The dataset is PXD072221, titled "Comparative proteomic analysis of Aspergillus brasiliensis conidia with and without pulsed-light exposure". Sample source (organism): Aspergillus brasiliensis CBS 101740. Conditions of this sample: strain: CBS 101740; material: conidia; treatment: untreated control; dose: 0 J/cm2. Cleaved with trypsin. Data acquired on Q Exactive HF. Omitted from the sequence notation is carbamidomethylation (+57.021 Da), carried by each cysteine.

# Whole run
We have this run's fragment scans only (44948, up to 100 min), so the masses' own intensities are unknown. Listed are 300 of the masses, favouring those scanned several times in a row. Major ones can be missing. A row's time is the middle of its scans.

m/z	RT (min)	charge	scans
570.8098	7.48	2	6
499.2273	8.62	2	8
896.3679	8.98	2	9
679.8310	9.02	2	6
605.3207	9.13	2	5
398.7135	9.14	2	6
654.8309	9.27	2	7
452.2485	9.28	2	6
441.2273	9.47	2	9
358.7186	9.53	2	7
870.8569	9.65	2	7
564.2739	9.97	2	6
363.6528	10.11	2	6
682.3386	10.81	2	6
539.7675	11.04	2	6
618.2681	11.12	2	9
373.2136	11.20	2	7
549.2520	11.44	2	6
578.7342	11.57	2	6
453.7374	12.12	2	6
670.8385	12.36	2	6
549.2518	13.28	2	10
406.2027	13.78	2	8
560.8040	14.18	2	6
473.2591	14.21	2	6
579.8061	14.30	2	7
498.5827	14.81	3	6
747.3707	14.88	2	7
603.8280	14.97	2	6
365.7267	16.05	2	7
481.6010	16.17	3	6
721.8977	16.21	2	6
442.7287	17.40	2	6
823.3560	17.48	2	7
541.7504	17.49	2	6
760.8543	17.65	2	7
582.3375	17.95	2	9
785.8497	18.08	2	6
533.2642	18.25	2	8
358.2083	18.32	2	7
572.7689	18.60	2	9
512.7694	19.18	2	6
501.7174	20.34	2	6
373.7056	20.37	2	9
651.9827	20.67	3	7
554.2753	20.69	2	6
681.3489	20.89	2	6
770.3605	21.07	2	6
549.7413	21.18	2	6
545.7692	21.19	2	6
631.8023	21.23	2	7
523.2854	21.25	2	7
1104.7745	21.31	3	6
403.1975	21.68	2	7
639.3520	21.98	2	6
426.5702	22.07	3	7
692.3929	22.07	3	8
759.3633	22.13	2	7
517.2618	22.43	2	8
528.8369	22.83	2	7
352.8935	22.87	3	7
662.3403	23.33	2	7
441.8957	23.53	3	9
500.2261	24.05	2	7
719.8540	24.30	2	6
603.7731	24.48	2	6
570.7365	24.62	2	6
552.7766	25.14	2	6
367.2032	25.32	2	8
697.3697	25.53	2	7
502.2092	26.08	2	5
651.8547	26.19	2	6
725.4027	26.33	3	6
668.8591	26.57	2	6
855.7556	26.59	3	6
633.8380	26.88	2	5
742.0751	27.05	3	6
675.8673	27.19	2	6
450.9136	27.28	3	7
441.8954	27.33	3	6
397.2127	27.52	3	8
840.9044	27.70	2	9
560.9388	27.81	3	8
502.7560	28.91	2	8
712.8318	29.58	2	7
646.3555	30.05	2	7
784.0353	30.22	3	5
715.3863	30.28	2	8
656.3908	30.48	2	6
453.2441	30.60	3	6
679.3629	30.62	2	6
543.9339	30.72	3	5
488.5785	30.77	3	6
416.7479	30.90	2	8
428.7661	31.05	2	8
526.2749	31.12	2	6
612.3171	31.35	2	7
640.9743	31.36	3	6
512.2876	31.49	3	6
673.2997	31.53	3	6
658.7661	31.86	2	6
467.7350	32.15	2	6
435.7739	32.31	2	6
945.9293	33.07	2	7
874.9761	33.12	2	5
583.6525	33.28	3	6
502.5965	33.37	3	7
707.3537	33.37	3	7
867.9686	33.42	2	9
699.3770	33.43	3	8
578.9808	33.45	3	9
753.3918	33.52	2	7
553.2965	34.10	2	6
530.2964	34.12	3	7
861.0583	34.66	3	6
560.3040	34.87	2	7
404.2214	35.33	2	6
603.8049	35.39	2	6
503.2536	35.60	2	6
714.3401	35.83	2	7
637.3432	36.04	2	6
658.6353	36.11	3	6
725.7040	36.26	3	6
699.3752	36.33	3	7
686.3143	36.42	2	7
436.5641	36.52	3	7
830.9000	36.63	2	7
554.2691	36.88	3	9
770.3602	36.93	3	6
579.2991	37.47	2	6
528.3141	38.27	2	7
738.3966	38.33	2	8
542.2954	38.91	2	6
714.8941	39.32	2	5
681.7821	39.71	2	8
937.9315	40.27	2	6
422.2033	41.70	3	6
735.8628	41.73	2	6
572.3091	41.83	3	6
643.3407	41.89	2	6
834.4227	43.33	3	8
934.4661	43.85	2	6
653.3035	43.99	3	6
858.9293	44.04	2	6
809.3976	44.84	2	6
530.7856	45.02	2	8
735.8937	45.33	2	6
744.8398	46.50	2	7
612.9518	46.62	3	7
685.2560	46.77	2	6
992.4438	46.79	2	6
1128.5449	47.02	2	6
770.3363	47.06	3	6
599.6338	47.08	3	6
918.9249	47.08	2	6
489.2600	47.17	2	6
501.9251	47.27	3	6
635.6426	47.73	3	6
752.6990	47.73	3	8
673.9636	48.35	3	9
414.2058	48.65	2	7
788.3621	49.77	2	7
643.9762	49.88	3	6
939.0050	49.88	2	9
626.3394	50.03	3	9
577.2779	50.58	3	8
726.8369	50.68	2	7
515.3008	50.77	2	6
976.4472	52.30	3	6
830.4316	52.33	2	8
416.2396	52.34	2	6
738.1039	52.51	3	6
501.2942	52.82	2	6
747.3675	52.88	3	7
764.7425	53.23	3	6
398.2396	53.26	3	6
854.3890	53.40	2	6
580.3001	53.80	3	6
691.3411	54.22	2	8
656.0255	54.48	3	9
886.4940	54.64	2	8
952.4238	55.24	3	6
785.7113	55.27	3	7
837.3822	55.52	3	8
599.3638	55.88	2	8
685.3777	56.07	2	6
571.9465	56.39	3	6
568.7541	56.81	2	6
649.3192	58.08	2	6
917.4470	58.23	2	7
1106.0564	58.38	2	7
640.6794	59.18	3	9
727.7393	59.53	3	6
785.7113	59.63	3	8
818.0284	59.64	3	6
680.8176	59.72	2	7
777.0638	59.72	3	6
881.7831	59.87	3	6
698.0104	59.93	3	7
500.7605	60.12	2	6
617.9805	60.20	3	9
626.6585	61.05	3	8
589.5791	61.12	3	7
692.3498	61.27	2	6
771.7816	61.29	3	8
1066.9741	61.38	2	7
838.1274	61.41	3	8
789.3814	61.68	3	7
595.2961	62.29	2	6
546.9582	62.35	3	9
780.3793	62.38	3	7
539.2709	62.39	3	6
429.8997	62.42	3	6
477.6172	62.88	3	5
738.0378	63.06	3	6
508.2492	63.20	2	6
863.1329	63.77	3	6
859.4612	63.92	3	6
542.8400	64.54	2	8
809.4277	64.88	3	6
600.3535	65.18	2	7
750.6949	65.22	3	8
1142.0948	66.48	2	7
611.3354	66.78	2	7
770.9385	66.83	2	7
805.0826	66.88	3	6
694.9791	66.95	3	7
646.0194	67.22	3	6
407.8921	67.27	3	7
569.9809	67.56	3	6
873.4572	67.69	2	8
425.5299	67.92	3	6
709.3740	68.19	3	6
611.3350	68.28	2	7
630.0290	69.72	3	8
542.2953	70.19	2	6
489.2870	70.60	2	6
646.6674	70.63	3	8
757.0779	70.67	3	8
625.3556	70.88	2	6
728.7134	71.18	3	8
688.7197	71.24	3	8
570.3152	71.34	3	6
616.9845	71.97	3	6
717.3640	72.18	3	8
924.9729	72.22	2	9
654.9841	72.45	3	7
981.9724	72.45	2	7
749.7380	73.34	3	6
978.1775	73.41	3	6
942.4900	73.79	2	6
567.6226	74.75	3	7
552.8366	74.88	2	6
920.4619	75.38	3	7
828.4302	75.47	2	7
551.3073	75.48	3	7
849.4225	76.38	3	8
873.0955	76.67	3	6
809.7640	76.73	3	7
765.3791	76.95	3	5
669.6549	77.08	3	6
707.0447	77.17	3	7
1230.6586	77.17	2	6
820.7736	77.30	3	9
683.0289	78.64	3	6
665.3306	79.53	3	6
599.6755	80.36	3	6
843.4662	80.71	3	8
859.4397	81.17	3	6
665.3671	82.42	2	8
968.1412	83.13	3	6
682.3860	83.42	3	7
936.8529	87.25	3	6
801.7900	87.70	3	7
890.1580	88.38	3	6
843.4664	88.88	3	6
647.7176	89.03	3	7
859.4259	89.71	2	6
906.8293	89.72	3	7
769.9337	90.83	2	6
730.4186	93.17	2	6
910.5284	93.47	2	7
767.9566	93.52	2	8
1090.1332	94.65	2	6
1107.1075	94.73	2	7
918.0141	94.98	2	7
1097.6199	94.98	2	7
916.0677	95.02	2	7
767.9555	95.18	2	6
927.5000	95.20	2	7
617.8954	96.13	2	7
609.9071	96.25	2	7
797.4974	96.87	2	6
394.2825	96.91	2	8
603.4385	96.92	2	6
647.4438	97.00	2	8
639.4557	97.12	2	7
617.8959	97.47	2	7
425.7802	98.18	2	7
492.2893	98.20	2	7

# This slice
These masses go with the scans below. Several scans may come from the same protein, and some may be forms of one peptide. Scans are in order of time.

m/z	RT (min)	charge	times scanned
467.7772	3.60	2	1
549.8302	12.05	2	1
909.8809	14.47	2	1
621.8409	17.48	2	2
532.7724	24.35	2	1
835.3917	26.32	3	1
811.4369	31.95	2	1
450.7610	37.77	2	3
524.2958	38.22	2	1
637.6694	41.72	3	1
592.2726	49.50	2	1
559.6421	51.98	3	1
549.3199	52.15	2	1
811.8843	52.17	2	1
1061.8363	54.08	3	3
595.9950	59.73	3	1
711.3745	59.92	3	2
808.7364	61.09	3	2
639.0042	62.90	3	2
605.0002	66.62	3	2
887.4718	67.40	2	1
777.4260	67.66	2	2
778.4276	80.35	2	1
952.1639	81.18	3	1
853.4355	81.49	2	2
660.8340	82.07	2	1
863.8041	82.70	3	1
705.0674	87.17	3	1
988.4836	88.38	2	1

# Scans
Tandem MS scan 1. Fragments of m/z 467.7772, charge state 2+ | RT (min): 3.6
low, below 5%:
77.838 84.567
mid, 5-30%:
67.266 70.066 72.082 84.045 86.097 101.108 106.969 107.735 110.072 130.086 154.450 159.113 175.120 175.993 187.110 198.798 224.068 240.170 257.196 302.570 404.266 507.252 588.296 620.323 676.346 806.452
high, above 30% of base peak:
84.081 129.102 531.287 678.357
Possible peptides:
* KKFPTSAR 99%
Protein: BTB domain transcription factor (ASPBRDRAFT_178093, A0A1L9UKB6)
Assignments: 84.08: immonium K-NH3; 531.29: y5+; 678.36: y6+; 806.45: y7+; 175.12: y1+; 101.11: a1+; 404.27: b3+; 257.20: b2+; 70.07: immonium P; 240.17: b2-NH3+

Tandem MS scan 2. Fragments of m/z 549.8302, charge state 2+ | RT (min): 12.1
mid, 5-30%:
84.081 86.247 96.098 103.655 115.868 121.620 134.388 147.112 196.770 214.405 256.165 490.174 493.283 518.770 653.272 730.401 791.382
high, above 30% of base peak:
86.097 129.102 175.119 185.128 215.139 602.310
Possible peptides:
* LAALKPGETAK 99%
Protein: FAD-binding PCMH-type domain-containing protein (ASPBRDRAFT_72631, A0A1L9URC6)
Assignments: 129.10: y1-H2O+; 86.10: immonium L/I; 602.31: y6+; 185.13: b2+; 730.40: y7+; 493.28: y10++; 256.17: b3+; 84.08: immonium K-NH3; 147.11: y1+

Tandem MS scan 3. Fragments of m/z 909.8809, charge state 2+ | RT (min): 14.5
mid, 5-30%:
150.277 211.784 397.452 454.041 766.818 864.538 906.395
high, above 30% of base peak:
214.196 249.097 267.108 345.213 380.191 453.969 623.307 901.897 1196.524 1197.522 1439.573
Possible peptides:
* EHIGGCCVNEGCTPTK 90%
Protein: FAD/NAD(P)-binding domain-containing protein (ASPBRDRAFT_56657, A0A1L9UDZ1)
Assignments: 267.11: b2+; 249.10: b2-H2O+; 1439.57: y13+; 345.21: y3+; 380.19: b3+; 906.40: y8+

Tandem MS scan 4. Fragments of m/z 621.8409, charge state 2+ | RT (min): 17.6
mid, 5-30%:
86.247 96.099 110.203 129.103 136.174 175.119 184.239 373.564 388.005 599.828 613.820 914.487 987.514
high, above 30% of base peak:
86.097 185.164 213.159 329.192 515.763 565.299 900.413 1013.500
Possible peptides:
* IVINTGCRPGR 90%
Protein: FAD/NAD(P)-binding domain-containing protein (ASPBRDRAFT_56657, A0A1L9UDZ1)
Assignments: 213.16: b2+; 185.16: a2+; 86.10: immonium L/I; 329.19: y3+; 900.41: y8-NH3+; 565.30: y10++; 515.76: y9++; 1013.50: y9-NH3+; 914.49: b8+; 175.12: y1+

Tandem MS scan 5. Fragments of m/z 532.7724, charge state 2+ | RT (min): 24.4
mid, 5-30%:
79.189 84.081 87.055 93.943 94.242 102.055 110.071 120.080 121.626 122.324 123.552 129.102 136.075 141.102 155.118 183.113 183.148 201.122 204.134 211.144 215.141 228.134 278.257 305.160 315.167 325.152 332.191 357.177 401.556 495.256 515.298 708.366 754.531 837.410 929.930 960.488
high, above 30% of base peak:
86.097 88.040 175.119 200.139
Possible peptides: unidentified

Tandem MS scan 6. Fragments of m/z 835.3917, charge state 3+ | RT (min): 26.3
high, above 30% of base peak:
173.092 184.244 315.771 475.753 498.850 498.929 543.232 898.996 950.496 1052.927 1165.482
Possible peptides:
* TALIEREHIGGCCVNEGCTPTK picked at isotope +2 60%
* something else 40%
Protein: FAD/NAD(P)-binding domain-containing protein (ASPBRDRAFT_56657, A0A1L9UDZ1), if the peptide is right
Assignments: 950.50: b8+; 1165.48: y10+; 173.09: b2+; 475.75: b8++

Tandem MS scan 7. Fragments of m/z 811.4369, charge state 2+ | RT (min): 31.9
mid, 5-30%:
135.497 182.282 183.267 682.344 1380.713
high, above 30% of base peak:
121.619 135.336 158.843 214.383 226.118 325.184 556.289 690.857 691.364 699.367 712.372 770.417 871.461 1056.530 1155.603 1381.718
Possible peptides:
* IQPQVGQTAPEVAGAR 90%
Protein: Clustered mitochondria protein homolog (CLU1, A0A1L9UX17)
Assignments: 1056.53: y11+; 691.36: y14++ isotope; 871.46: y9+; 325.18: internal PQV; 690.86: y14++; 1155.60: y12+; 770.42: y8+; 1381.72: y14+ isotope; 699.37: y7+; 1380.71: y14+; 682.34: y7-NH3+

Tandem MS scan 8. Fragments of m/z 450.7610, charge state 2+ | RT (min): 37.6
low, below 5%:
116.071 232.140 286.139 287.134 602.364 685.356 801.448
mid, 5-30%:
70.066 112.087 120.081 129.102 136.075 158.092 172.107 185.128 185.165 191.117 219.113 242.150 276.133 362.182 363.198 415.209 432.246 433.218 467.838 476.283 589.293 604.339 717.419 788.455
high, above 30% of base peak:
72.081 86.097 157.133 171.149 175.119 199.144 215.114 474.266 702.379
Possible peptides:
* VVLDGLER 99%
Protein: FAD/NAD(P)-binding domain-containing protein (ASPBRDRAFT_56657, A0A1L9UDZ1)
Assignments: 171.15: a2+; 86.10: immonium L/I; 72.08: immonium V; 702.38: y6+; 175.12: y1+; 474.27: y4+; 199.14: b2+; 589.29: y5+; 158.09: y1-NH3+; 112.09: immonium R-NH3; 286.14: internal LDG; 685.36: y6-NH3+; 287.13: y2-NH3+; 801.45: y7+

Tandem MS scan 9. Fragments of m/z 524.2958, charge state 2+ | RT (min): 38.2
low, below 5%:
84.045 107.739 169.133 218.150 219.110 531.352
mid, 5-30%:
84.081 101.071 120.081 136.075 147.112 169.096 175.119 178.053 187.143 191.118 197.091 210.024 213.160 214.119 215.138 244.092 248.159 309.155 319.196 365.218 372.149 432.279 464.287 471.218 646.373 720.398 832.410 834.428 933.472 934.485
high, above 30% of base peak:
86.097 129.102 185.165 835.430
Possible peptides:
* LVDGAQVFAK 99%
Protein: Amine oxidase domain-containing protein (ASPBRDRAFT_38309, A0A1L9UWC2)
Assignments: 86.10: immonium L/I; 185.17: a2+; 129.10: y1-H2O+; 835.43: y8+; 120.08: immonium F; 84.08: immonium K-NH3; 213.16: b2+; 365.22: y3+; 720.40: y7+; 147.11: y1+; 372.15: internal DGAQ; 101.07: immonium Q; 244.09: internal DGA; 464.29: y4+; 218.15: y2+; 84.05: immonium Q-NH3

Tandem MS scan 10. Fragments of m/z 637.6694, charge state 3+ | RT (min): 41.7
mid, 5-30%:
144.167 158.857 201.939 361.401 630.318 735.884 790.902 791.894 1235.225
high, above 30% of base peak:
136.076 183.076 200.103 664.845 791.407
Possible peptides:
* AQIQAAYDSYKVNLQAK 60%
* something else 40%
Protein: C2H2-type domain-containing protein (ASPBRDRAFT_131779, A0A1L9UB76), if the peptide is right
Assignments: 200.10: b2+; 136.08: immonium Y; 183.08: b2-NH3+; 664.85: y11++; 791.41: y14-NH3++; 790.90: y14-H2O++; 735.88: y13++

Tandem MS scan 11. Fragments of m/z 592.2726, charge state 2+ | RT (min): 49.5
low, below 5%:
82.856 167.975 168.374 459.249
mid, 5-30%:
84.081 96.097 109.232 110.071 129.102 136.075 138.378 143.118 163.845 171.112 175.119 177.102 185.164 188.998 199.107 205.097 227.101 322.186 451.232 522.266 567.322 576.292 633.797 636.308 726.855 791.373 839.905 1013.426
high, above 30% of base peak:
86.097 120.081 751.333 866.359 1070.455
Possible peptides:
* LGFDDNAEFR 99%
Protein: Succinate--CoA ligase [ADP-forming] subunit beta, mitochondrial (ASPBRDRAFT_165149, A0A1L9UZ11)
Assignments: 120.08: immonium F; 86.10: immonium L/I; 866.36: y7+; 1070.46: y9+; 751.33: y6+; 175.12: y1+; 636.31: y5+; 322.19: y2+; 171.11: b2+; 1013.43: y8+; 522.27: y4+; 177.10: internal GF-CO; 143.12: a2+; 205.10: internal GF; 451.23: y3+

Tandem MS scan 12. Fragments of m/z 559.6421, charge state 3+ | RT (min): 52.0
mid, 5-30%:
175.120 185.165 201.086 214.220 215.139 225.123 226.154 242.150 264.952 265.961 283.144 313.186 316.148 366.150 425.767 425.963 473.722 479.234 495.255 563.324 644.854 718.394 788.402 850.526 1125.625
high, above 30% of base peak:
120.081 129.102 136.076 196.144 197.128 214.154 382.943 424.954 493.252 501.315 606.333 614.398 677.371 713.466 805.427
Possible peptides:
* QLFYSSTHVIGVGIR 99%
Protein: Amine oxidase domain-containing protein (ASPBRDRAFT_38309, A0A1L9UWC2)
Assignments: 614.40: y6+; 120.08: immonium F; 713.47: y7+; 136.08: immonium Y; 501.32: y5+; 214.15: a2+; 242.15: b2+; 563.32: y11++; 850.53: y8+; 644.85: y12++; 175.12: y1+; 425.77: y8++; 473.72: b8-H2O++; 718.39: y13++; 225.12: b2-NH3+

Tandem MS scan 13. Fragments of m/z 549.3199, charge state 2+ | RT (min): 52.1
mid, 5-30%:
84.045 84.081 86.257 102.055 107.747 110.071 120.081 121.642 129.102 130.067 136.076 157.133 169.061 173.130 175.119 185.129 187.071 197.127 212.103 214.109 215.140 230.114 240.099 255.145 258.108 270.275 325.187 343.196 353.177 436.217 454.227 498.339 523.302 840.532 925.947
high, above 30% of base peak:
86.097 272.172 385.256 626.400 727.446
Possible peptides:
* EGALTQILPR 99%
Protein: Amine oxidase domain-containing protein (ASPBRDRAFT_38309, A0A1L9UWC2)
Assignments: 86.10: immonium L/I; 727.45: y6+; 272.17: y2+; 626.40: y5+; 385.26: y3+; 498.34: y4+; 175.12: y1+; 258.11: b3+; 187.07: b2+; 840.53: y7+; 325.19: internal LTQ-H2O; 454.23: b5-H2O+; 102.06: a1+; 84.05: immonium E-H2O; 343.20: internal LTQ; 157.13: internal AL-CO; 197.13: internal LT-H2O; 185.13: internal AL; 255.15: y2-NH3+; 169.06: b2-H2O+; 240.10: b3-H2O+; 230.11: a3+; 215.14: internal LT

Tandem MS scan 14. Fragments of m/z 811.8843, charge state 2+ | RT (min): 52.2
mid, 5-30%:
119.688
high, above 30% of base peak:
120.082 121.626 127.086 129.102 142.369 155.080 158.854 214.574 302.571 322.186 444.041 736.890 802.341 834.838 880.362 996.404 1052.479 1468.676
Possible peptides:
* GPPAFTHISYDDFR 90%
Protein: FAD/NAD(P)-binding domain-containing protein (ASPBRDRAFT_56657, A0A1L9UDZ1)
Assignments: 1468.68: y12+; 322.19: y2+; 127.09: a2+; 155.08: b2+; 802.34: y6+; 1052.48: y8+; 120.08: immonium F

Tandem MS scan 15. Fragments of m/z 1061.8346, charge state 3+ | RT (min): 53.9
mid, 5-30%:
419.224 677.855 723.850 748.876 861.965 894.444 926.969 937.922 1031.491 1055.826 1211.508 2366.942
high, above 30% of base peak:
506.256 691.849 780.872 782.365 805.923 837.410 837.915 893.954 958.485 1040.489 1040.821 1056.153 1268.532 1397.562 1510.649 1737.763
Possible peptides:
* M[Oxidation]RLEKEIETYHNLLEGGQEDFESSGAGK 90%
Protein: Keratin, type I cytoskeletal 9 (KRT9, P35527, Homo sapiens) (or a close relative), a common contaminant
Assignments: 1040.82: precursor-CH4SO+++ isotope; 780.87: b12++; 1268.53: y13+; 1056.15: precursor-NH3+++; 837.92: b13++ isotope; 1510.65: y15+; 1397.56: y14+; 893.95: b14++; 837.41: b13++; 782.37: y8+; 1040.49: precursor-CH4SO+++; 958.49: b15++; 506.26: y6+; 1737.76: y17+; 419.22: y5+; 723.85: b11++; 1211.51: y12+; 1055.83: precursor-H2O+++; 937.92: y18++

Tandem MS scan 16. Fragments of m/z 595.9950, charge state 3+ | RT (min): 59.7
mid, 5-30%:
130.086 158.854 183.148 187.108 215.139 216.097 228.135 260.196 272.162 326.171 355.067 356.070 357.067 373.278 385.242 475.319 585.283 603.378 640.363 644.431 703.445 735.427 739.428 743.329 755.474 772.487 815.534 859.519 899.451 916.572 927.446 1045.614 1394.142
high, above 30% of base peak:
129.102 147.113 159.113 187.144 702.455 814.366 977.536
Possible peptides:
* GGDLRDEALSQSALLIK 99%
Protein: C2H2-type domain-containing protein (ASPBRDRAFT_131779, A0A1L9UB76)
Assignments: 129.10: y1-H2O+; 187.14: y3++; 814.37: b8+; 147.11: y1+; 743.33: b7+; 130.09: y1-NH3+; 644.43: y6+; 927.45: b9+; 859.52: y8+; 385.24: internal SALL; 260.20: y2+; 373.28: y3+; 272.16: internal ALS; 899.45: a9+; 772.49: y7+
Probably co-isolated: SVKPLDVETIVQSLKK [z=3] - 187.11: b2+; 475.32: y4+; 603.38: y5+; 640.36: b6+; 739.43: b7+; 815.53: y7+; 1045.61: y9+

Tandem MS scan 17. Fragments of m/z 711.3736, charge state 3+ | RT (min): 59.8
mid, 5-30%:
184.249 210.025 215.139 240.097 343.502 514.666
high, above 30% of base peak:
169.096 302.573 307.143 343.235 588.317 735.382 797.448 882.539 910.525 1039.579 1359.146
Possible peptides:
* IELRPTSIEQETFPAICK 90%
Protein: Mannose-1-phosphate guanyltransferase (ASPBRDRAFT_196573, A0A1L9UHB7)
Assignments: 588.32: y5+; 797.45: b7+; 307.14: y2+; 1039.58: b9+; 910.53: b8+; 169.10: internal PA; 882.54: a8+; 735.38: y6+; 215.14: a2+

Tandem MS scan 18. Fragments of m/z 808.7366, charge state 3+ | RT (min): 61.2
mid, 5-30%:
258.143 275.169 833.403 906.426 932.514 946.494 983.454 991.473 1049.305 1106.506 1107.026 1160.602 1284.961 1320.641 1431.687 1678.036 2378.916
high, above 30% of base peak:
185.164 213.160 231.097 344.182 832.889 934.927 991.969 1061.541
Possible peptides:
* IVTELGFSEQCVEEAKDTIQK 99%
Protein: Succinate--CoA ligase [ADP-forming] subunit beta, mitochondrial (ASPBRDRAFT_165149, A0A1L9UZ11)
Assignments: 185.16: a2+; 934.93: y16++; 231.10: internal TE; 213.16: b2+; 1061.54: y9+; 991.97: y17++ isotope; 832.89: y14++; 344.18: internal TEL; 991.47: y17++; 1320.64: y11+; 258.14: y2-NH3+; 1160.60: y10+; 1106.51: y19++; 906.43: y15++; 932.51: y8+; 275.17: y2+; 1431.69: y12-NH3+

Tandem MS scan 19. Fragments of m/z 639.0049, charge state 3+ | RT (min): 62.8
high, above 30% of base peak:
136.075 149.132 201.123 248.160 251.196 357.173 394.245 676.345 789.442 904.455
Possible peptides:
* LNEIKNDALDIAEEVTK 90%
Protein: RFX-type winged-helix domain-containing protein (ASPBRDRAFT_50516, A0A1L9V122)
Assignments: 676.35: y6+; 904.46: y8+; 248.16: y2+; 201.12: internal VT; 357.17: b3+

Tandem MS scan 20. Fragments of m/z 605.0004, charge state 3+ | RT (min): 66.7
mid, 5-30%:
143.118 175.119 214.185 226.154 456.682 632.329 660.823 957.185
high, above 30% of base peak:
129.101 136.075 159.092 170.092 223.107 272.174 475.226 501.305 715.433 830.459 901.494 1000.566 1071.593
Possible peptides:
* GGTGGIWIAVADTLPKEK 90%
Protein: Amine oxidase domain-containing protein (ASPBRDRAFT_38309, A0A1L9UWC2)
Assignments: 501.31: y4+; 1071.59: y10+; 901.49: y8+; 1000.57: y9+; 830.46: y7+; 129.10: y1-H2O+; 715.43: y6+; 159.09: immonium W; 226.15: internal PK

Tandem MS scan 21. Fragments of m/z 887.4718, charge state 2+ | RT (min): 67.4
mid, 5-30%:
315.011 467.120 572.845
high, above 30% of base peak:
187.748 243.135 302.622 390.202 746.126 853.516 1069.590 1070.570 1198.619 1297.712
Possible peptides:
* IEFSVESEPLGTAGPLK 90%
Protein: Mannose-1-phosphate guanyltransferase (ASPBRDRAFT_196573, A0A1L9UHB7)
Assignments: 853.52: y9+; 243.14: b2+; 1069.59: y11+; 1297.71: y13+; 390.20: b3+

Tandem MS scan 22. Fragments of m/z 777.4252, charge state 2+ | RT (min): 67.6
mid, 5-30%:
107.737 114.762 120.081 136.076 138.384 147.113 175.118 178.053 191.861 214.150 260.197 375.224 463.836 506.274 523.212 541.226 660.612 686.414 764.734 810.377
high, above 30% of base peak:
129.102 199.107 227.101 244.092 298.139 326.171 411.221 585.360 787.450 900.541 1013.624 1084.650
Possible peptides:
* ENPEAIITTPIDIK 99%
Protein: Succinate--CoA ligase [ADP-forming] subunit beta, mitochondrial (ASPBRDRAFT_165149, A0A1L9UZ11)
Assignments: 298.14: internal PEA; 900.54: y8+; 787.45: y7+; 227.10: internal PE; 585.36: y5+; 1013.62: y9+; 411.22: internal PEAI; 244.09: b2+; 129.10: y1-H2O+; 326.17: internal PID; 199.11: internal TP; 260.20: y2+; 147.11: y1+; 375.22: y3+; 541.23: b5+; 686.41: y6+; 523.21: b5-H2O+

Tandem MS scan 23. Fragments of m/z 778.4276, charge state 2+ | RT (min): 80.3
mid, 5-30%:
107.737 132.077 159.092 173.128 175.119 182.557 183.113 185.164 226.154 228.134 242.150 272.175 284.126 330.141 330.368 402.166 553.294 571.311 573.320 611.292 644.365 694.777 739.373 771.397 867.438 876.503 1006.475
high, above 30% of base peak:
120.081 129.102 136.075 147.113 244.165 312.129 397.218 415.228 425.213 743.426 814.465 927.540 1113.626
Relative to scan 20, this peptide measures about 257.14 Da lighter. Moved by the same mass: scan 20's y4+ to 244.17 (y2+ here), y7+ to 573.32 (y5+ here), y8+ to 644.37 (y6+ here), y9+ to 743.43 (y7+ here), y10+ to 814.47 (y8+ here).
Possible peptides:
* GGTGGIWIAVADTLPK 99%
Protein: Amine oxidase domain-containing protein (ASPBRDRAFT_38309, A0A1L9UWC2)
Assignments: 1113.63: y10+; 814.47: y8+; 244.17: y2+; 927.54: y9+; 425.21: b6-H2O+; 129.10: y1-H2O+; 743.43: y7+; 312.13: b5-H2O+; 147.11: y1+; 611.29: b7-H2O+; 159.09: immonium W; 330.14: b5+; 644.37: y6+; 242.15: internal AVA; 573.32: y5+; 228.13: internal GGI; 226.15: y2-H2O+

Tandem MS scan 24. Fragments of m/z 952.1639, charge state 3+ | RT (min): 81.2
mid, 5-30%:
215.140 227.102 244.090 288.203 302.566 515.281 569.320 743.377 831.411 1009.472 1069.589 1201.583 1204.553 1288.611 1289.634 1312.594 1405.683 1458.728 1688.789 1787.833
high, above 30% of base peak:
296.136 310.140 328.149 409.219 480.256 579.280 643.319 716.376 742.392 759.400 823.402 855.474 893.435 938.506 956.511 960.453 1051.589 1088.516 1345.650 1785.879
Possible peptides:
* ASHLAYVLTIPETIGSIQEDFGLHSR 99%
Protein: BTB domain transcription factor (ASPBRDRAFT_178093, A0A1L9UKB6)
Assignments: 1345.65: y12+; 1785.88: y16+; 1051.59: b10-H2O+; 938.51: b9-H2O+; 742.39: b7+; 296.14: b3+; 716.38: y6+; 1088.52: y9+; 893.44: y16++; 409.22: b4+; 480.26: b5+; 328.15: internal PET; 643.32: b6+; 310.14: internal PET-H2O; 960.45: y8+; 855.47: b8+; 956.51: b9+; 1288.61: y11+; 1458.73: y13+; 227.10: internal PE; 831.41: y7+; 1201.58: y10+; 569.32: y5+; 1069.59: b10+; 215.14: internal LT

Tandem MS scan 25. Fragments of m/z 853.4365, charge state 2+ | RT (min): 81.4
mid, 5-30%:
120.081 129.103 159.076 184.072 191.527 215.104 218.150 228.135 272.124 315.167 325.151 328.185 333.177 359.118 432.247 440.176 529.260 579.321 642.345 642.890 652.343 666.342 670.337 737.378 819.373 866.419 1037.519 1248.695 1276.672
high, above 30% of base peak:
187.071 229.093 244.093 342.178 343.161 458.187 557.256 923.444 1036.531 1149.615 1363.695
Possible peptides:
* DAGVDVIIGEASFVDAK 99%
Protein: FAD/NAD(P)-binding domain-containing protein (ASPBRDRAFT_56657, A0A1L9UDZ1)
Assignments: 923.44: y9+; 1036.53: y10+; 244.09: b3+; 458.19: b5+; 1149.62: y11+; 557.26: b6+; 343.16: b4+; 187.07: b2+; 1363.70: y13+; 666.34: y6+; 129.10: y1-H2O+; 315.17: y3-H2O+; 272.12: internal GVD; 120.08: immonium F; 333.18: y3+; 440.18: b5-H2O+; 218.15: y2+; 737.38: y7+; 1248.70: y12+; 215.10: internal VD; 670.34: b7+; 432.25: y4+; 159.08: a2+; 328.19: internal DVI; 325.15: b4-H2O+; 579.32: y5+; 228.14: internal AGV; 866.42: y8+; 529.26: a6+; 642.35: a7+

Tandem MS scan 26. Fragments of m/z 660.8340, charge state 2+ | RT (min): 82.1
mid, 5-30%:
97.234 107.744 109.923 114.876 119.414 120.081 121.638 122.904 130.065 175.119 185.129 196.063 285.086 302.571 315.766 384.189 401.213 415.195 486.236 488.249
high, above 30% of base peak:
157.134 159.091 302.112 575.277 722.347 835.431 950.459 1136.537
Possible peptides:
* ALWDLFSSPER 99%
Protein: C2H2-type domain-containing protein (ASPBRDRAFT_131779, A0A1L9UB76)
Assignments: 159.09: immonium W; 722.35: y6+; 950.46: y8+; 575.28: y5+; 157.13: a2+; 835.43: y7+; 302.11: internal WD; 1136.54: y9+; 120.08: immonium F; 401.21: y3+; 185.13: b2+; 175.12: y1+; 488.25: y4+; 486.24: b4+; 384.19: y3-NH3+; 415.20: internal LWD

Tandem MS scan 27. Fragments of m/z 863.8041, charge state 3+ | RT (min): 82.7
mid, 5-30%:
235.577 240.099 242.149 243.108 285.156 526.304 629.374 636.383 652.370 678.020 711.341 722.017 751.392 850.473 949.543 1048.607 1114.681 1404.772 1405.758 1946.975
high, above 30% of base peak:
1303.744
Possible peptides:
* AVNQLDINGLFTPGTVVVDYLGKR 90%
Protein: Clustered mitochondria protein homolog (CLU1, A0A1L9UX17)
Assignments: 1303.74: y12+; 243.11: internal NQ; 652.37: y12++; 949.54: y8+; 1404.77: y13+; 636.38: y5+; 285.16: b3+; 850.47: y7+; 1048.61: y9+; 526.30: b5+; 242.15: internal QL

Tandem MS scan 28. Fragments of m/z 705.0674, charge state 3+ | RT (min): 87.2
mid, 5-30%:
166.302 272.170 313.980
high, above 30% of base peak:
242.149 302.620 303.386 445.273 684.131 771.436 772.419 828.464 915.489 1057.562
Possible peptides:
* SALSSLITGILAASGPGTAGLQK 60%
* something else 40%
Protein: Nucleoporin Nup120/160-domain-containing protein (ASPBRDRAFT_174868, A0A1L9UQN2), if the peptide is right
Assignments: 771.44: y8+; 915.49: y10+; 828.46: y9+; 1057.56: y12+; 242.15: internal LQ; 445.27: y4+

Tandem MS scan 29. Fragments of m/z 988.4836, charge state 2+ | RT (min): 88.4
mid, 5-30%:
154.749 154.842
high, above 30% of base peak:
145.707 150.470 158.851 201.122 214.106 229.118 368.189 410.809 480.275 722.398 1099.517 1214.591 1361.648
Possible peptides:
* DLESGLFDEFTLEGIYK 90%
Protein: C2H2-type domain-containing protein (ASPBRDRAFT_131779, A0A1L9UB76)
Assignments: 201.12: a2+; 1361.65: y11+; 229.12: b2+; 480.28: y4+; 1214.59: y10+; 722.40: y6+

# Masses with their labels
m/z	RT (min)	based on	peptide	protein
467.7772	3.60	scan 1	KKFPTSAR	BTB domain transcription factor (A0A1L9UKB6)
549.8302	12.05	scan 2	LAALKPGETAK	FAD-binding PCMH-type domain-containing protein (A0A1L9URC6)
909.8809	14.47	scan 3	EHIGGCCVNEGCTPTK	FAD/NAD(P)-binding domain-containing protein (A0A1L9UDZ1)
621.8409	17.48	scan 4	IVINTGCRPGR	FAD/NAD(P)-binding domain-containing protein (A0A1L9UDZ1)
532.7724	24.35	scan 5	unknown	-
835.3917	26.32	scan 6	TALIEREHIGGCCVNEGCTPTK picked at isotope +2 (uncertain)	FAD/NAD(P)-binding domain-containing protein (A0A1L9UDZ1), if the peptide is right
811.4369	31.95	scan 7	IQPQVGQTAPEVAGAR	CLU1
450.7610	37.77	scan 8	VVLDGLER	FAD/NAD(P)-binding domain-containing protein (A0A1L9UDZ1)
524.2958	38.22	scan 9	LVDGAQVFAK	Amine oxidase domain-containing protein (A0A1L9UWC2)
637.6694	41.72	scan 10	AQIQAAYDSYKVNLQAK (uncertain)	C2H2-type domain-containing protein (A0A1L9UB76), if the peptide is right
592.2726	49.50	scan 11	LGFDDNAEFR	Succinate--CoA ligase [ADP-forming] subunit beta, mitochondrial (A0A1L9UZ11)
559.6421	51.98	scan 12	QLFYSSTHVIGVGIR	Amine oxidase domain-containing protein (A0A1L9UWC2)
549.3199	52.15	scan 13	EGALTQILPR	Amine oxidase domain-containing protein (A0A1L9UWC2)
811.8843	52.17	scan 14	GPPAFTHISYDDFR	FAD/NAD(P)-binding domain-containing protein (A0A1L9UDZ1)
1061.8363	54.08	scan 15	M[Oxidation]RLEKEIETYHNLLEGGQEDFESSGAGK	KRT9 of Homo sapiens (or a close relative), a contaminant
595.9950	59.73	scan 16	GGDLRDEALSQSALLIK	C2H2-type domain-containing protein (A0A1L9UB76)
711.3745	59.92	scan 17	IELRPTSIEQETFPAICK	Mannose-1-phosphate guanyltransferase (A0A1L9UHB7)
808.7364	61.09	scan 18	IVTELGFSEQCVEEAKDTIQK	Succinate--CoA ligase [ADP-forming] subunit beta, mitochondrial (A0A1L9UZ11)
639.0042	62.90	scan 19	LNEIKNDALDIAEEVTK	RFX-type winged-helix domain-containing protein (A0A1L9V122)
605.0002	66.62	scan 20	GGTGGIWIAVADTLPKEK	Amine oxidase domain-containing protein (A0A1L9UWC2)
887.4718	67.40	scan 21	IEFSVESEPLGTAGPLK	Mannose-1-phosphate guanyltransferase (A0A1L9UHB7)
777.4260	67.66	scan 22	ENPEAIITTPIDIK	Succinate--CoA ligase [ADP-forming] subunit beta, mitochondrial (A0A1L9UZ11)
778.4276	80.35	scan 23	GGTGGIWIAVADTLPK	Amine oxidase domain-containing protein (A0A1L9UWC2)
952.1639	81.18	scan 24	ASHLAYVLTIPETIGSIQEDFGLHSR	BTB domain transcription factor (A0A1L9UKB6)
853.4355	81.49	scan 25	DAGVDVIIGEASFVDAK	FAD/NAD(P)-binding domain-containing protein (A0A1L9UDZ1)
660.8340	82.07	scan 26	ALWDLFSSPER	C2H2-type domain-containing protein (A0A1L9UB76)
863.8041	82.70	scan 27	AVNQLDINGLFTPGTVVVDYLGKR	CLU1
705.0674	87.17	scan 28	SALSSLITGILAASGPGTAGLQK (uncertain)	Nucleoporin Nup120/160-domain-containing protein (A0A1L9UQN2), if the peptide is right
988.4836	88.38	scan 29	DLESGLFDEFTLEGIYK	C2H2-type domain-containing protein (A0A1L9UB76)

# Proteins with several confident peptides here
- Scans 1 and 24: 2 peptides of BTB domain transcription factor (ASPBRDRAFT_178093, A0A1L9UKB6). These scans cover residues 434-441 and 497-522 of its 649 residues.
- Scans 3, 4, 8, 14 and 25: 5 peptides of FAD/NAD(P)-binding domain-containing protein (ASPBRDRAFT_56657, A0A1L9UDZ1). These scans cover residues 38-53, 118-134, 154-172 and 334-347 of its 485 residues. Scan 6 may belong here too.
- Scans 7 and 27: 2 peptides of Clustered mitochondria protein homolog (CLU1, A0A1L9UX17). These scans cover residues 441-464 and 1190-1205 of its 1255 residues.
- Scans 9, 12, 13, 20 and 23: 5 peptides of Amine oxidase domain-containing protein (ASPBRDRAFT_38309, A0A1L9UWC2). These scans cover residues 238-255, 311-325, 449-458 and 519-528 of its 532 residues.
- Scans 11, 18 and 22: 3 peptides of Succinate--CoA ligase [ADP-forming] subunit beta, mitochondrial (ASPBRDRAFT_165149, A0A1L9UZ11). These scans cover residues 178-191, 202-222 and 255-264 of its 443 residues.
- Scans 16, 26 and 29: 3 peptides of C2H2-type domain-containing protein (ASPBRDRAFT_131779, A0A1L9UB76). These scans cover residues 181-197, 231-247 and 369-379 of its 847 residues. Scan 10 may belong here too.
- Scans 17 and 21: 2 peptides of Mannose-1-phosphate guanyltransferase (ASPBRDRAFT_196573, A0A1L9UHB7). These scans cover residues 75-91 and 187-204 of its 364 residues.